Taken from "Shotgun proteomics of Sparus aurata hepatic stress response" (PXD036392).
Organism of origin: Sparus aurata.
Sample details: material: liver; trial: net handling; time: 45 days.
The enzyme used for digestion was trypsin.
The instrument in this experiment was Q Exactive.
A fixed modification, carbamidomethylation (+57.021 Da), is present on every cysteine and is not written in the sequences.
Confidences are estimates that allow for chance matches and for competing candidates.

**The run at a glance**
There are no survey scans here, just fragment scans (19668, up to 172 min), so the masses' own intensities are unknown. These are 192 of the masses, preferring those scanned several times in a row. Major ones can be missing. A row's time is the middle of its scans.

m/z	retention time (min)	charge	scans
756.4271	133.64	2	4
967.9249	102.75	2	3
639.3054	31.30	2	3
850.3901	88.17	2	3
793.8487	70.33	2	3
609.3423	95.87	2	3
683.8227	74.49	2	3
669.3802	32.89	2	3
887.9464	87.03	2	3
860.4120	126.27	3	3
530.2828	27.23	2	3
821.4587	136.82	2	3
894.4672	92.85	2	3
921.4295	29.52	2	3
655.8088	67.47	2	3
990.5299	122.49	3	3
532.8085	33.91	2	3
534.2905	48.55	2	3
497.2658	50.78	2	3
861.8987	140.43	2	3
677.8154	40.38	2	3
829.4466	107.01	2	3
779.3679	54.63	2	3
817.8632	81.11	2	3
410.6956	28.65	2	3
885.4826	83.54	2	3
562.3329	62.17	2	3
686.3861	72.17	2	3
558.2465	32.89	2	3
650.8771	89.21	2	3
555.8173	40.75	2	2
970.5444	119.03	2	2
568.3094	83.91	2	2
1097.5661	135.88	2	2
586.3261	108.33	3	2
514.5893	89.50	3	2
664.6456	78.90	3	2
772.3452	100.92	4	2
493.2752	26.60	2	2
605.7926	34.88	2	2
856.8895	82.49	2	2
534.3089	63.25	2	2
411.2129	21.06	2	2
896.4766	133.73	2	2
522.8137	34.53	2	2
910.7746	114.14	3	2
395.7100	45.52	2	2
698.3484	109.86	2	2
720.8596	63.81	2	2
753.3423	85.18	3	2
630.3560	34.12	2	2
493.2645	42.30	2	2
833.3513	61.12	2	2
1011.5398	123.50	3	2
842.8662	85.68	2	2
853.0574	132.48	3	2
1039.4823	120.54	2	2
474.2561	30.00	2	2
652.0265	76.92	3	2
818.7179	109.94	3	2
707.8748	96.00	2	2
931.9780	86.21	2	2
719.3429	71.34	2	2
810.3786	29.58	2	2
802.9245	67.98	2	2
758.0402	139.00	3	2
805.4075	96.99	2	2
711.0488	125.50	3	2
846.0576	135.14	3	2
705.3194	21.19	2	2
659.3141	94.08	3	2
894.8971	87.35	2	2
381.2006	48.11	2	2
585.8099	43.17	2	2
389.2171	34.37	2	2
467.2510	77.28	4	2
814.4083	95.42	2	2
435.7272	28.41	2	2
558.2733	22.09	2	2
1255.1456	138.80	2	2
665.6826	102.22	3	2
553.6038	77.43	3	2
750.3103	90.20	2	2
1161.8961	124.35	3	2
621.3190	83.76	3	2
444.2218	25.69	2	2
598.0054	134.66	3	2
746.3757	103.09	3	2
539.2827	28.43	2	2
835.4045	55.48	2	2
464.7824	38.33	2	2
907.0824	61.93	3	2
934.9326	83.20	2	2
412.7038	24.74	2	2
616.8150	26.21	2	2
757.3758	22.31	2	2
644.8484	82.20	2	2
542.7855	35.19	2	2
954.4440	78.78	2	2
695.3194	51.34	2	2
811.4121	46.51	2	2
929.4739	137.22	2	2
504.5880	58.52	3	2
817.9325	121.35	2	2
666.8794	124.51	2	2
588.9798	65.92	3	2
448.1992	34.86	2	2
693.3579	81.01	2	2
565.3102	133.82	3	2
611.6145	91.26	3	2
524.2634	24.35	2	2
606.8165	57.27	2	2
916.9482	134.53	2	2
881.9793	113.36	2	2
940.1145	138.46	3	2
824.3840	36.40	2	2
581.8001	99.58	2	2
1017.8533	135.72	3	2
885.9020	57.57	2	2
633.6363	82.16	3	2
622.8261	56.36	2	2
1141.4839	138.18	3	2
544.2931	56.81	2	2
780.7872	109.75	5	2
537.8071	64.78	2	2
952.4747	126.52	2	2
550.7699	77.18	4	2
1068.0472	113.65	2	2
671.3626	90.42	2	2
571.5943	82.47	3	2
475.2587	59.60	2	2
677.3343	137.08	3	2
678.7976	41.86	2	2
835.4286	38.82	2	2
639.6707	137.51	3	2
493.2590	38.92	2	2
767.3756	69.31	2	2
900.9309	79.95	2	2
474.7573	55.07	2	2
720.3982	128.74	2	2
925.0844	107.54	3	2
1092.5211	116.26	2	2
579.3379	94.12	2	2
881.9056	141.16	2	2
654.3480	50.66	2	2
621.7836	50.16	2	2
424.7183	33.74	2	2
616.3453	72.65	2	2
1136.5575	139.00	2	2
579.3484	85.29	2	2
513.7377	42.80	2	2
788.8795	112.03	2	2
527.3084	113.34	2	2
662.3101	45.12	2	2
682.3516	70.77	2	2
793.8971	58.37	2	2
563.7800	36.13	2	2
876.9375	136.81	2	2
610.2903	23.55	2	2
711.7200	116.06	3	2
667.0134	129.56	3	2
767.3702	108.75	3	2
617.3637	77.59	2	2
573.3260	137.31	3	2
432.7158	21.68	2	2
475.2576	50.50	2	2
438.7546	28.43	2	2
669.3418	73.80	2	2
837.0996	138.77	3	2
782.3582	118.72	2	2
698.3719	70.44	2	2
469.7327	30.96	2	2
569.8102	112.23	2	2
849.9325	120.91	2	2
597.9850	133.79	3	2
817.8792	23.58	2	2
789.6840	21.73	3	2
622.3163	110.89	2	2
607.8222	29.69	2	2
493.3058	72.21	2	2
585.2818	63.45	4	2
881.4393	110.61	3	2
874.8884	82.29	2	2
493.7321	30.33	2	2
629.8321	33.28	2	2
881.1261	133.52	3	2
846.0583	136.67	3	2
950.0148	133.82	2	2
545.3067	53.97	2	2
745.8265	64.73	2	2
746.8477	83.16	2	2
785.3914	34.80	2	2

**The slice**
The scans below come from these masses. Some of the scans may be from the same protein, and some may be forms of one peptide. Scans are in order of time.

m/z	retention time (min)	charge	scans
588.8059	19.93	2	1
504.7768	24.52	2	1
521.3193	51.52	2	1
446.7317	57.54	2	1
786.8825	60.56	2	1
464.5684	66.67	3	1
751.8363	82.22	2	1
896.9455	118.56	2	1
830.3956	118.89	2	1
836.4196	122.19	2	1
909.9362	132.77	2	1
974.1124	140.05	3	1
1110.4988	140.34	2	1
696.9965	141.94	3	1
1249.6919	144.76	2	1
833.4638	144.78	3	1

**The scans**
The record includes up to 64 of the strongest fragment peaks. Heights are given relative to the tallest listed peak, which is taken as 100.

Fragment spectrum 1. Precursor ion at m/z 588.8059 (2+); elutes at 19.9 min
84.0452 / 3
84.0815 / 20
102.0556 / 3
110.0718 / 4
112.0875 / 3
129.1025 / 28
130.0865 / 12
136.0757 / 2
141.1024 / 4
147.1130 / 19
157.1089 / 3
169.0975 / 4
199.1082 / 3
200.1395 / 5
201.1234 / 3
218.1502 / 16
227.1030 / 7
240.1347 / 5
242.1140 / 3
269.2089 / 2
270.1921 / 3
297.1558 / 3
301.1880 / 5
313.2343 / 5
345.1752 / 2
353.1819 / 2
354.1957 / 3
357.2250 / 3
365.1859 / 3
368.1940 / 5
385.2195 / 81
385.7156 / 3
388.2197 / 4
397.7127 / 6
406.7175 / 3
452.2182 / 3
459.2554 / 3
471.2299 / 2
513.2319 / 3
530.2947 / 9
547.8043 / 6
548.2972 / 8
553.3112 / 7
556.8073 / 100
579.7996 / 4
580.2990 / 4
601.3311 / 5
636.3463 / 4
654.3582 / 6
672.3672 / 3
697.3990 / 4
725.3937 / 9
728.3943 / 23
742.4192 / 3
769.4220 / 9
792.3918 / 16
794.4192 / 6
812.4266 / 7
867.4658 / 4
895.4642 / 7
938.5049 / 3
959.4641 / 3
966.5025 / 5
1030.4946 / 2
Top candidate: RLDPATASM(+15.99)AK [high]
Source protein: Long-chain specific acyl-CoA dehydrogenase, mitochondrial (ACADL, A0A671WYB1)
Labelled peaks: 84.0815 = Imm-K-NH3; 112.0875 = Imm-R-NH3; 129.1025 = y1-H2O; 130.0865 = y1-NH3; 141.1024 = PA-CO internal; 147.1130 = y1; 169.0975 = PA internal; 200.1395 = y2-H2O; 201.1234 = y2-NH3; 218.1502 = y2; 270.1921 = b2; 301.1880 = y3-CH4SO; 354.1957 = b7-H2O++; 357.2250 = a3; 365.1859 = y3; 368.1940 = b3-NH3; 385.2195 = b3; 388.2197 = y4-CH4SO; 397.7127 = b8-H2O++; 406.7175 = b8++; 452.2182 = y4; 459.2554 = y5-CH4SO; 471.2299 = b9-H2O++; 553.3112 = b5; 556.8073 = precursor-CH4SO++; 579.7996 = precursor-H2O++; 580.2990 = precursor-NH3++; 636.3463 = b6-H2O; 654.3582 = b6; 697.3990 = a7; 725.3937 = b7; 728.3943 = y8-CH4SO; 792.3918 = y8; 794.4192 = b8-H2O; 812.4266 = b8; 895.4642 = b9-CH4SO; 959.4641 = b9; 966.5025 = b10-CH4SO; 1030.4946 = b10

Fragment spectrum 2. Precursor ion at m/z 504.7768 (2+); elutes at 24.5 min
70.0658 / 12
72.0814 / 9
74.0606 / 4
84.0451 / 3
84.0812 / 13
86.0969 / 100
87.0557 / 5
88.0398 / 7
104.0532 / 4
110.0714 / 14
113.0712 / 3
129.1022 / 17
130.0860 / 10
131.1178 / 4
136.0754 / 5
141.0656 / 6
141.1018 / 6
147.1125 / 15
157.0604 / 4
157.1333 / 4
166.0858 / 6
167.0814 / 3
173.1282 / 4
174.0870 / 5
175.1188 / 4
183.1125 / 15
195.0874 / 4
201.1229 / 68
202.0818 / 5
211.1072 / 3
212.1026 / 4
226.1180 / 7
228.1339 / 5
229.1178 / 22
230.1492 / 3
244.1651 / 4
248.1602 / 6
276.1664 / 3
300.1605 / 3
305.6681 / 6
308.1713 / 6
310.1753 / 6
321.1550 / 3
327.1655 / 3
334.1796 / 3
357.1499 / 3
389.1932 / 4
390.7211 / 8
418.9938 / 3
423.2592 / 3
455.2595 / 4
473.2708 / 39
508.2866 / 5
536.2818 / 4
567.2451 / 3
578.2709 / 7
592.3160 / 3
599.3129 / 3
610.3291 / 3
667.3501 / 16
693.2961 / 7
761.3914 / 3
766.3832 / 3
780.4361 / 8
Top candidate: DLLGHPQTK [high]
Source protein: UDP glucuronosyltransferase 5 family, polypeptide D1 (LOC115593622, A0A671WMS2)
Labelled peaks: 70.0658 = Imm-P; 74.0606 = Imm-T; 84.0451 = Imm-Q-NH3; 84.0812 = Imm-K-NH3; 86.0969 = Imm-L/I; 88.0398 = a1; 110.0714 = Imm-H; 129.1022 = y1-H2O; 130.0860 = y1-NH3; 147.1125 = y1; 195.0874 = GH internal; 201.1229 = a2; 211.1072 = b2-H2O; 226.1180 = PQ internal; 228.1339 = y4-H2O++; 229.1178 = b2; 230.1492 = y2-H2O; 248.1602 = y2; 305.6681 = y5++; 308.1713 = LGH internal; 327.1655 = PQT internal; 334.1796 = y6++; 390.7211 = y7++; 455.2595 = y4-H2O; 473.2708 = y4; 508.2866 = a5; 536.2818 = b5; 592.3160 = y5-H2O; 610.3291 = y5; 667.3501 = y6; 761.3914 = b7; 780.4361 = y7

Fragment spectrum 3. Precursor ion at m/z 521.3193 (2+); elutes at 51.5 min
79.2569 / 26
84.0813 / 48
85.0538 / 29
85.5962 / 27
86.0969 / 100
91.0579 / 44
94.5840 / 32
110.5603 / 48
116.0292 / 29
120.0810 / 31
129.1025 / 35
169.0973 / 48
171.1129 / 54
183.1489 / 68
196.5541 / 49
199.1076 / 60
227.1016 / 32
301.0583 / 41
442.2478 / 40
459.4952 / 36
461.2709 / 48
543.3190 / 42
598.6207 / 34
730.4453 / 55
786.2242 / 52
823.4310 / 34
Top candidate: TPIAVVSAGVK [fairly high]
Source protein: Zgc:136858 (zgc:136858, A0A671VCB2)
Labelled peaks: 84.0813 = Imm-K-NH3; 86.0969 = Imm-L/I; 129.1025 = y1-H2O; 171.1129 = a2; 199.1076 = b2; 461.2709 = y5; 543.3190 = y6-NH3; 730.4453 = y8

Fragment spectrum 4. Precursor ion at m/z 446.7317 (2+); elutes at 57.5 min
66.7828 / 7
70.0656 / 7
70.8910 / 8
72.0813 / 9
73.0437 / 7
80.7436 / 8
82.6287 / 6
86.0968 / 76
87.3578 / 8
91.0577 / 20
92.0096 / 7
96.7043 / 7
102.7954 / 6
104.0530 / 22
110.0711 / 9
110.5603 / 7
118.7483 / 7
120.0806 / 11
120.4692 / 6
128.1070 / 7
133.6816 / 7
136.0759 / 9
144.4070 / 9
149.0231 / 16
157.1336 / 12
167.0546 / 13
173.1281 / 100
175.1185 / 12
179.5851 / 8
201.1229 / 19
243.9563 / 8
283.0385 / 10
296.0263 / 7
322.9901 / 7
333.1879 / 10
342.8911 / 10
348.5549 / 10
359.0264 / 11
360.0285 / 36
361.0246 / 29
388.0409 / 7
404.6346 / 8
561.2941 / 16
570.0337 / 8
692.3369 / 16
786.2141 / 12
Top candidate: SLMDIGTR [fairly high]
Source protein: Long-chain specific acyl-CoA dehydrogenase, mitochondrial (ACADL, A0A671WYB1)
Labelled peaks: 86.0968 = Imm-L/I; 104.0530 = Imm-M; 173.1281 = a2; 175.1185 = y1; 201.1229 = b2; 333.1879 = y3; 561.2941 = y5; 692.3369 = y6

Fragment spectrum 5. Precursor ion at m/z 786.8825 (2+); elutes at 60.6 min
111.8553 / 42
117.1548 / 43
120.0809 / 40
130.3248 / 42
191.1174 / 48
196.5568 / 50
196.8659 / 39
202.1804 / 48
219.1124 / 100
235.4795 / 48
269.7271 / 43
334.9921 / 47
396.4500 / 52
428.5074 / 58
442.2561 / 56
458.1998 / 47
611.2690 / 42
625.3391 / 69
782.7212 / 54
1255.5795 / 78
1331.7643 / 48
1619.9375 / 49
Top candidate: AFVDNCLQLHAER [fairly high]
Source protein: Long-chain specific acyl-CoA dehydrogenase, mitochondrial (ACADL, A0A671WYB1)
Labelled peaks: 120.0809 = Imm-F; 191.1174 = a2; 219.1124 = b2; 625.3391 = y5; 1255.5795 = y10

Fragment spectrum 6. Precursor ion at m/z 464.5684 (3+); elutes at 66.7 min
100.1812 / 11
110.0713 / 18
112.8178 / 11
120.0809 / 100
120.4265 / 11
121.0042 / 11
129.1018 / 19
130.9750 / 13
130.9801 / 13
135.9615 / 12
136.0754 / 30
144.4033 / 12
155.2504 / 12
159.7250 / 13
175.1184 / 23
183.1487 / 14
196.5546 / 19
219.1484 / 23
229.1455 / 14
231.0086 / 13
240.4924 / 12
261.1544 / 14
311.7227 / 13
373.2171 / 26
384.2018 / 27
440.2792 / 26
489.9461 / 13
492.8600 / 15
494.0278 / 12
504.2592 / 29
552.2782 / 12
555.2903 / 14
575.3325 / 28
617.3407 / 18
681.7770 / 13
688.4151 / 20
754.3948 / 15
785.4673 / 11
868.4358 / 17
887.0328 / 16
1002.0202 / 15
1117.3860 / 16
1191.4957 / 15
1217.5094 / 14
Top candidate: VFNYNHLMPTR [high]
Source protein: 60S ribosomal protein L27 (RPL27, A0A671X2M2)
Labelled peaks: 110.0713 = Imm-H; 120.0809 = Imm-F; 136.0754 = Imm-Y; 175.1184 = y1; 219.1484 = a2; 373.2171 = y3; 504.2592 = y4; 617.3407 = y5; 754.3948 = y6; 868.4358 = y7

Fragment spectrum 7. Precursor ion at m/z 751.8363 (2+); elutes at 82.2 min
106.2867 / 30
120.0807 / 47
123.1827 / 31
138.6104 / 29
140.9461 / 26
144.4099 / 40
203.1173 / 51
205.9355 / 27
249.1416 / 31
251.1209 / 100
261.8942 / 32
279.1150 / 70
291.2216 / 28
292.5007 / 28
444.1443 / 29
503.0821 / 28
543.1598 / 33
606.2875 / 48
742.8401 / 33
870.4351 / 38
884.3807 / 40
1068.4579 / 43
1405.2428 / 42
Top candidate: FMVGPSYDGICEK [fairly high]
Source protein: UDP glucuronosyltransferase 5 family, polypeptide D1 (LOC115593622, A0A671WMS2)
Labelled peaks: 120.0807 = Imm-F; 251.1209 = a2; 279.1150 = b2; 606.2875 = y5; 742.8401 = precursor-H2O++; 884.3807 = y7; 1068.4579 = y9

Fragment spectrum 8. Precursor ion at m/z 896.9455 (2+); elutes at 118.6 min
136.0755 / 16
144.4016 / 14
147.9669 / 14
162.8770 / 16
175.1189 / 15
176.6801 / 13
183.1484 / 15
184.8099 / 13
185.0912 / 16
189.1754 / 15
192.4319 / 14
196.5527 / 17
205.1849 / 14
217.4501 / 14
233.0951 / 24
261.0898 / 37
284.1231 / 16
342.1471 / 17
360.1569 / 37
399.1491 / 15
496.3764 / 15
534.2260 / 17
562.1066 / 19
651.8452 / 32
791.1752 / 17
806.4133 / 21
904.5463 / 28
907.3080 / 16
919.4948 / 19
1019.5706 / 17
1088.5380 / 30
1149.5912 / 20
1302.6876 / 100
Top candidate: EMVMPGEDTSLTLTLR [fairly high]
Source protein: Elongation factor Tu (TUFM, A0A671VS84)
Labelled peaks: 175.1189 = y1; 233.0951 = a2; 261.0898 = b2; 284.1231 = PGE internal; 342.1471 = b3-H2O; 360.1569 = b3; 399.1491 = PGED internal; 651.8452 = y12++; 904.5463 = y8; 1019.5706 = y9; 1302.6876 = y12

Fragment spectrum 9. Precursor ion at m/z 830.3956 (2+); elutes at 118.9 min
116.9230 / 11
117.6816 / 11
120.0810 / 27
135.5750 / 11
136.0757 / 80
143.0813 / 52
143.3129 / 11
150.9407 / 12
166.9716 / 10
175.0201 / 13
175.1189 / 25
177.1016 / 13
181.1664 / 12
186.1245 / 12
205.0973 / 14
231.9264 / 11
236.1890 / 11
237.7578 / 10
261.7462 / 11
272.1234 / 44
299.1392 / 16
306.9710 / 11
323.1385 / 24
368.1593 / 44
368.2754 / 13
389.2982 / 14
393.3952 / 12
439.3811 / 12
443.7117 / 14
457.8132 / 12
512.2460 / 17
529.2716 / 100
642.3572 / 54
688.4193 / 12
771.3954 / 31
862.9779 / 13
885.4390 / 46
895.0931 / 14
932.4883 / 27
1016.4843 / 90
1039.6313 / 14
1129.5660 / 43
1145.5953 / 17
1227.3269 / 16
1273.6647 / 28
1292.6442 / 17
Top candidate: GFYYLMNELPQER [high]
Source protein: Long-chain specific acyl-CoA dehydrogenase, mitochondrial (ACADL, A0A671WYB1)
Labelled peaks: 120.0810 = Imm-F; 136.0757 = Imm-Y; 175.1189 = y1; 177.1016 = a2; 205.0973 = b2; 368.1593 = b3; 512.2460 = y4-NH3; 529.2716 = y4; 642.3572 = y5; 771.3954 = y6; 885.4390 = y7; 1016.4843 = y8; 1129.5660 = y9; 1292.6442 = y10
Further peaks fit a co-eluting peptide: AAELGANVDEVESLIK/2 at m/z 829.44, with 143.0813 = b2; 272.1234 = b3; 688.4193 = y6; 932.4883 = y8; 1273.6647 = y12

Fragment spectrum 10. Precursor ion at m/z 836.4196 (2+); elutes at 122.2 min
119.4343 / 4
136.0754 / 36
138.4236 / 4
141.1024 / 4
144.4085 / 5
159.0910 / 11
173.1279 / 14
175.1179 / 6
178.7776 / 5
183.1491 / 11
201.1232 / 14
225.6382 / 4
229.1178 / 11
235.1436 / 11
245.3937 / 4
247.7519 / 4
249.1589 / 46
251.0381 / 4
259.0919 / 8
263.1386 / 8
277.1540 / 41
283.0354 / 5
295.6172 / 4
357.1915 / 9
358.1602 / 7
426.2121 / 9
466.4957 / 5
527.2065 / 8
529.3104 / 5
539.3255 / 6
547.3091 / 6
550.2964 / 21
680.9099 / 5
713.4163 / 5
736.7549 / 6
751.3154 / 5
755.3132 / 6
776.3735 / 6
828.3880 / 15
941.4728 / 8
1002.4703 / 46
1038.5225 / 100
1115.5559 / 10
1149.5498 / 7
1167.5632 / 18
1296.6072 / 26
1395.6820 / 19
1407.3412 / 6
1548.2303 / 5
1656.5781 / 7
Top candidate: IYVEEPIYDEFVR [high]
Source protein: Aldehyde dehydrogenase 1 family, member A2 (ALDH1A2, A0A671YRC6)
Labelled peaks: 136.0754 = Imm-Y; 175.1179 = y1; 201.1232 = VE-CO internal; 229.1178 = VE internal; 235.1436 = YV-CO internal; 249.1589 = a2; 259.0919 = EE internal; 263.1386 = YV internal; 277.1540 = b2; 358.1602 = VEE internal; 550.2964 = y4; 828.3880 = y6; 941.4728 = y7; 1038.5225 = y8; 1149.5498 = y9-H2O; 1167.5632 = y9; 1296.6072 = y10; 1395.6820 = y11

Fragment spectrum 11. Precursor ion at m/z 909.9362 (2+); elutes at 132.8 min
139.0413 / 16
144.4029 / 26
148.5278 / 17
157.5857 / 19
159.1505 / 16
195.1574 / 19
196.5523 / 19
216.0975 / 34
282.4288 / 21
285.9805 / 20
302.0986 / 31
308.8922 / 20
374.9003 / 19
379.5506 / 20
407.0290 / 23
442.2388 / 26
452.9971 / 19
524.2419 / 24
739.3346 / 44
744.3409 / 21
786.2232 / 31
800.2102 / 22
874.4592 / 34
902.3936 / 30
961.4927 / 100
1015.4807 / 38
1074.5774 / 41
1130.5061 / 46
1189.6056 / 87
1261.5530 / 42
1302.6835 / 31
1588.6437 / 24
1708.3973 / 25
Top candidate: DGENTLDISADLTELGR [fairly high]
Source protein: Zgc:136858 (zgc:136858, A0A671VCB2)
Labelled peaks: 302.0986 = b3; 874.4592 = y8; 961.4927 = y9; 1074.5774 = y10; 1189.6056 = y11; 1302.6835 = y12

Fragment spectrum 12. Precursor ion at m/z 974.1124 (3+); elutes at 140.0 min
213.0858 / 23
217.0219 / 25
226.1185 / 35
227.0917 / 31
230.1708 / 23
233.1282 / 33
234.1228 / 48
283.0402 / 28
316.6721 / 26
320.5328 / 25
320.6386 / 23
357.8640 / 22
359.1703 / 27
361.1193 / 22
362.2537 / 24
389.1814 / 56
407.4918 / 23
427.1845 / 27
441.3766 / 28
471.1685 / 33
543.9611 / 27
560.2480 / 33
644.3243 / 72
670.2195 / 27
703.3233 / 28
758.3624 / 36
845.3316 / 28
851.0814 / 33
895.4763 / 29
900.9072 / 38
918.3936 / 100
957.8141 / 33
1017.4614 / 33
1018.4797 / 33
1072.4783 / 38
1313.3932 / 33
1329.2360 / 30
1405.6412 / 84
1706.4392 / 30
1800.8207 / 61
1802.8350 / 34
Top candidate: NFPAFFSPQSGFTSPYQVCNPEEAAK [low]
Source protein: Zgc:136858 (zgc:136858, A0A671VCB2), if the peptide is right
Labelled peaks: 234.1228 = a2; 359.1703 = b3; 389.1814 = PYQ internal; 427.1845 = PEEA internal; 560.2480 = b5-NH3; 644.3243 = y6; 703.3233 = y12++; 758.3624 = y7; 918.3936 = y8; 1017.4614 = y9; 1018.4797 = b9-H2O; 1405.6412 = y12

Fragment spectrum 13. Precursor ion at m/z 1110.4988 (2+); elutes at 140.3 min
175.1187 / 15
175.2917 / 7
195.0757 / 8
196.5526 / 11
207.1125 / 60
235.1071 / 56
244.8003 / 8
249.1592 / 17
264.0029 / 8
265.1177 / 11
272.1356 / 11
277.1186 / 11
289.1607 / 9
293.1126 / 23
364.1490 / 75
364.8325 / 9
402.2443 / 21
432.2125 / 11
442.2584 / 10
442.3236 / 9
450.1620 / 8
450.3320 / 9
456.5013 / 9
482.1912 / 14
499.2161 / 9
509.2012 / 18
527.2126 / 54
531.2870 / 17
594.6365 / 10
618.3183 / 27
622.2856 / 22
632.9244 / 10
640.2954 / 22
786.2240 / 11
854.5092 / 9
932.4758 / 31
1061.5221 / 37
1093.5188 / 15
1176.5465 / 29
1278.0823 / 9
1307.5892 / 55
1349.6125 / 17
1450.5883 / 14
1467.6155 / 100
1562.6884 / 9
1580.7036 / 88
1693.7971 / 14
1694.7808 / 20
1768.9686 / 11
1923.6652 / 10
Top candidate: SFEYILCMDESNLSELNR [high]
Source protein: Low molecular weight phosphotyrosine protein phosphatase (ACP1, A0A671XJT3)
Labelled peaks: 175.1187 = y1; 207.1125 = a2; 235.1071 = b2; 265.1177 = EY-CO internal; 272.1356 = y2-NH3; 277.1186 = FE internal; 289.1607 = y2; 293.1126 = EY internal; 364.1490 = b3; 402.2443 = y3; 499.2161 = a4; 509.2012 = b4-H2O; 527.2126 = b4; 531.2870 = y4; 618.3183 = y5; 622.2856 = b5-H2O; 640.2954 = b5; 932.4758 = y8; 1061.5221 = y9; 1176.5465 = y10; 1307.5892 = y11; 1450.5883 = y12-NH3; 1467.6155 = y12; 1562.6884 = y13-H2O; 1580.7036 = y13; 1693.7971 = y14

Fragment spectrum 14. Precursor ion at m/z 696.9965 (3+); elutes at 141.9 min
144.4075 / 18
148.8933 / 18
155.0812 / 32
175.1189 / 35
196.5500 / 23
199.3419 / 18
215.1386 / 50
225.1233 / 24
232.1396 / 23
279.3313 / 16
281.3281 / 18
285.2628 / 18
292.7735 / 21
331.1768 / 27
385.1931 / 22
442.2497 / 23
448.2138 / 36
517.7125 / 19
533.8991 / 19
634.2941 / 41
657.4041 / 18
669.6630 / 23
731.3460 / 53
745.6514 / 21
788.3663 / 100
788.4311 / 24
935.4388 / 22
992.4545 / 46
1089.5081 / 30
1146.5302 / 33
Top candidate: EIGLGDGPGFGPGFGPWSEGR [high]
Source protein: OCIA domain containing 2 (OCIAD2, A0A671YB54)
Labelled peaks: 155.0812 = GP internal; 175.1189 = y1; 215.1386 = a2; 225.1233 = b2-H2O; 232.1396 = y2; 448.2138 = y4; 634.2941 = y5; 731.3460 = y6; 788.3663 = y7; 935.4388 = y8; 992.4545 = y9; 1089.5081 = y10; 1146.5302 = y11

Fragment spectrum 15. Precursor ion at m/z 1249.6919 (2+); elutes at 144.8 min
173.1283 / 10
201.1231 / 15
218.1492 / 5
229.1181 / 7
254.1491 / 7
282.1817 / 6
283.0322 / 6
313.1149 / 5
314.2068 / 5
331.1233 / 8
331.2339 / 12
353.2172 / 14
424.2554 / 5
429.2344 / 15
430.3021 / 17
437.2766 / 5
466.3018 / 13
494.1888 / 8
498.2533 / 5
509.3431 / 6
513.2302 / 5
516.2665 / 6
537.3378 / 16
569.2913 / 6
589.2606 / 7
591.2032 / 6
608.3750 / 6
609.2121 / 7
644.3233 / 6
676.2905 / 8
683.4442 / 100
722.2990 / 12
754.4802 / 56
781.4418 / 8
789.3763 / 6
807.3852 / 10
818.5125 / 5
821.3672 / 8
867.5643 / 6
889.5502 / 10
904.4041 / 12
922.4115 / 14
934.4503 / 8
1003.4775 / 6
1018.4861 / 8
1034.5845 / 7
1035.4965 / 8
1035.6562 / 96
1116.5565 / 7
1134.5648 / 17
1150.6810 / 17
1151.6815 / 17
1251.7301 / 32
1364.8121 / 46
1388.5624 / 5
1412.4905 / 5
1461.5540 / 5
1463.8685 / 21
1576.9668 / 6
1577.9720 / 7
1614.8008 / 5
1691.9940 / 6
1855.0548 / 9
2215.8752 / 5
Top candidate: SLIDSQYDLVLTDPAIAPGVVLAK [high]
Source protein: UDP glucuronosyltransferase 5 family, polypeptide D1 (LOC115593622, A0A671WMS2)
Labelled peaks: 173.1283 = a2; 201.1231 = b2; 218.1492 = y2; 229.1181 = ID internal; 254.1491 = PGV internal; 282.1817 = PAI internal; 313.1149 = DSQ-H2O internal; 314.2068 = b3; 331.1233 = DSQ internal; 331.2339 = y3; 353.2172 = PAIA internal; 429.2344 = b4; 430.3021 = y4; 466.3018 = PGVVL internal; 494.1888 = DSQY internal; 498.2533 = b5-H2O; 516.2665 = b5; 537.3378 = PGVVLA internal; 644.3233 = b6; 683.4442 = y7; 754.4802 = y8; 789.3763 = b7-H2O; 807.3852 = b7; 867.5643 = y9; 904.4041 = b8-H2O; 922.4115 = b8; 1035.4965 = b9; 1035.6562 = y11; 1116.5565 = b10-H2O; 1134.5648 = b10; 1150.6810 = y12; 1151.6815 = y12 isotope; 1251.7301 = y13; 1364.8121 = y14; 1463.8685 = y15; 1576.9668 = y16; 1577.9720 = y16 isotope; 1614.8008 = b15-NH3; 1691.9940 = y17; 1855.0548 = y18

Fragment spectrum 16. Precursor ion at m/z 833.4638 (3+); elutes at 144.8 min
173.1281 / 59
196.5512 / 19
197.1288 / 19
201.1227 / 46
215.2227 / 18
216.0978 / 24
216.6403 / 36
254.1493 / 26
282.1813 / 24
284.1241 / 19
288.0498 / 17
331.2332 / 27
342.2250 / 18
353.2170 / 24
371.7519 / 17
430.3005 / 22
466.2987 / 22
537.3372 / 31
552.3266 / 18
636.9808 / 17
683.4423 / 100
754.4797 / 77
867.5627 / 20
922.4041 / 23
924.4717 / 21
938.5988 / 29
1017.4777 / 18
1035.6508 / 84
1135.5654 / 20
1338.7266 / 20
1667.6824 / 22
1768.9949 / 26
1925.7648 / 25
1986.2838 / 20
The same neutral mass as scan 15, at another charge and at about the same time. Recurring here: that scan's b2, b8, y3, y4, y7, y8, y9 and y11.
Top candidate: SLIDSQYDLVLTDPAIAPGVVLAK [fairly high]
Source protein: UDP glucuronosyltransferase 5 family, polypeptide D1 (LOC115593622, A0A671WMS2)
Labelled peaks: 173.1281 = a2; 201.1227 = b2; 216.0978 = SQ internal; 254.1493 = PGV internal; 282.1813 = PAI internal; 284.1241 = DPA internal; 331.2332 = y3; 342.2250 = y7++; 353.2170 = PAIA internal; 430.3005 = y4; 466.2987 = PGVVL internal; 537.3372 = PGVVLA internal; 683.4423 = y7; 754.4797 = y8; 867.5627 = y9; 922.4041 = b8; 938.5988 = y10; 1017.4777 = b9-H2O; 1035.6508 = y11

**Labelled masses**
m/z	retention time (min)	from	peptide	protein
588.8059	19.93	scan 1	RLDPATASM(+15.99)AK	ACADL
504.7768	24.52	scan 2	DLLGHPQTK	UDP glucuronosyltransferase 5 family, polypeptide D1 (A0A671WMS2)
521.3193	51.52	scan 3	TPIAVVSAGVK	Zgc:136858 (A0A671VCB2)
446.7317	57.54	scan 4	SLMDIGTR	ACADL
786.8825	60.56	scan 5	AFVDNCLQLHAER	ACADL
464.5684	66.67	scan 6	VFNYNHLMPTR	RPL27
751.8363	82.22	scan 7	FMVGPSYDGICEK	UDP glucuronosyltransferase 5 family, polypeptide D1 (A0A671WMS2)
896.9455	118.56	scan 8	EMVMPGEDTSLTLTLR	TUFM
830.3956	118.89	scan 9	GFYYLMNELPQER	ACADL
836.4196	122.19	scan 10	IYVEEPIYDEFVR	ALDH1A2
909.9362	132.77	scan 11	DGENTLDISADLTELGR	Zgc:136858 (A0A671VCB2)
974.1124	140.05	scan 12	NFPAFFSPQSGFTSPYQVCNPEEAAK (uncertain)	Zgc:136858 (A0A671VCB2), if the peptide is right
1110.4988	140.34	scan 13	SFEYILCMDESNLSELNR	ACP1
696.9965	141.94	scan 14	EIGLGDGPGFGPGFGPWSEGR	OCIAD2
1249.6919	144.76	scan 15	SLIDSQYDLVLTDPAIAPGVVLAK	UDP glucuronosyltransferase 5 family, polypeptide D1 (A0A671WMS2)
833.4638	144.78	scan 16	SLIDSQYDLVLTDPAIAPGVVLAK	UDP glucuronosyltransferase 5 family, polypeptide D1 (A0A671WMS2)

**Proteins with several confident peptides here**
- Scans 1, 4, 5 and 9: 4 peptides of Long-chain specific acyl-CoA dehydrogenase, mitochondrial (ACADL, A0A671WYB1). These scans cover residues 45-52, 282-294 and 348-371 of its 432 residues.
- Scans 2, 7, 15 and 16: 3 peptides of UDP glucuronosyltransferase 5 family, polypeptide D1 (LOC115593622, A0A671WMS2). These scans cover residues 177-200, 262-274 and 397-405 of its 564 residues.
- Scans 3 and 11: 2 peptides of Zgc:136858 (zgc:136858, A0A671VCB2). These scans cover residues 157-184 of its 701 residues. Scan 12 may belong here too.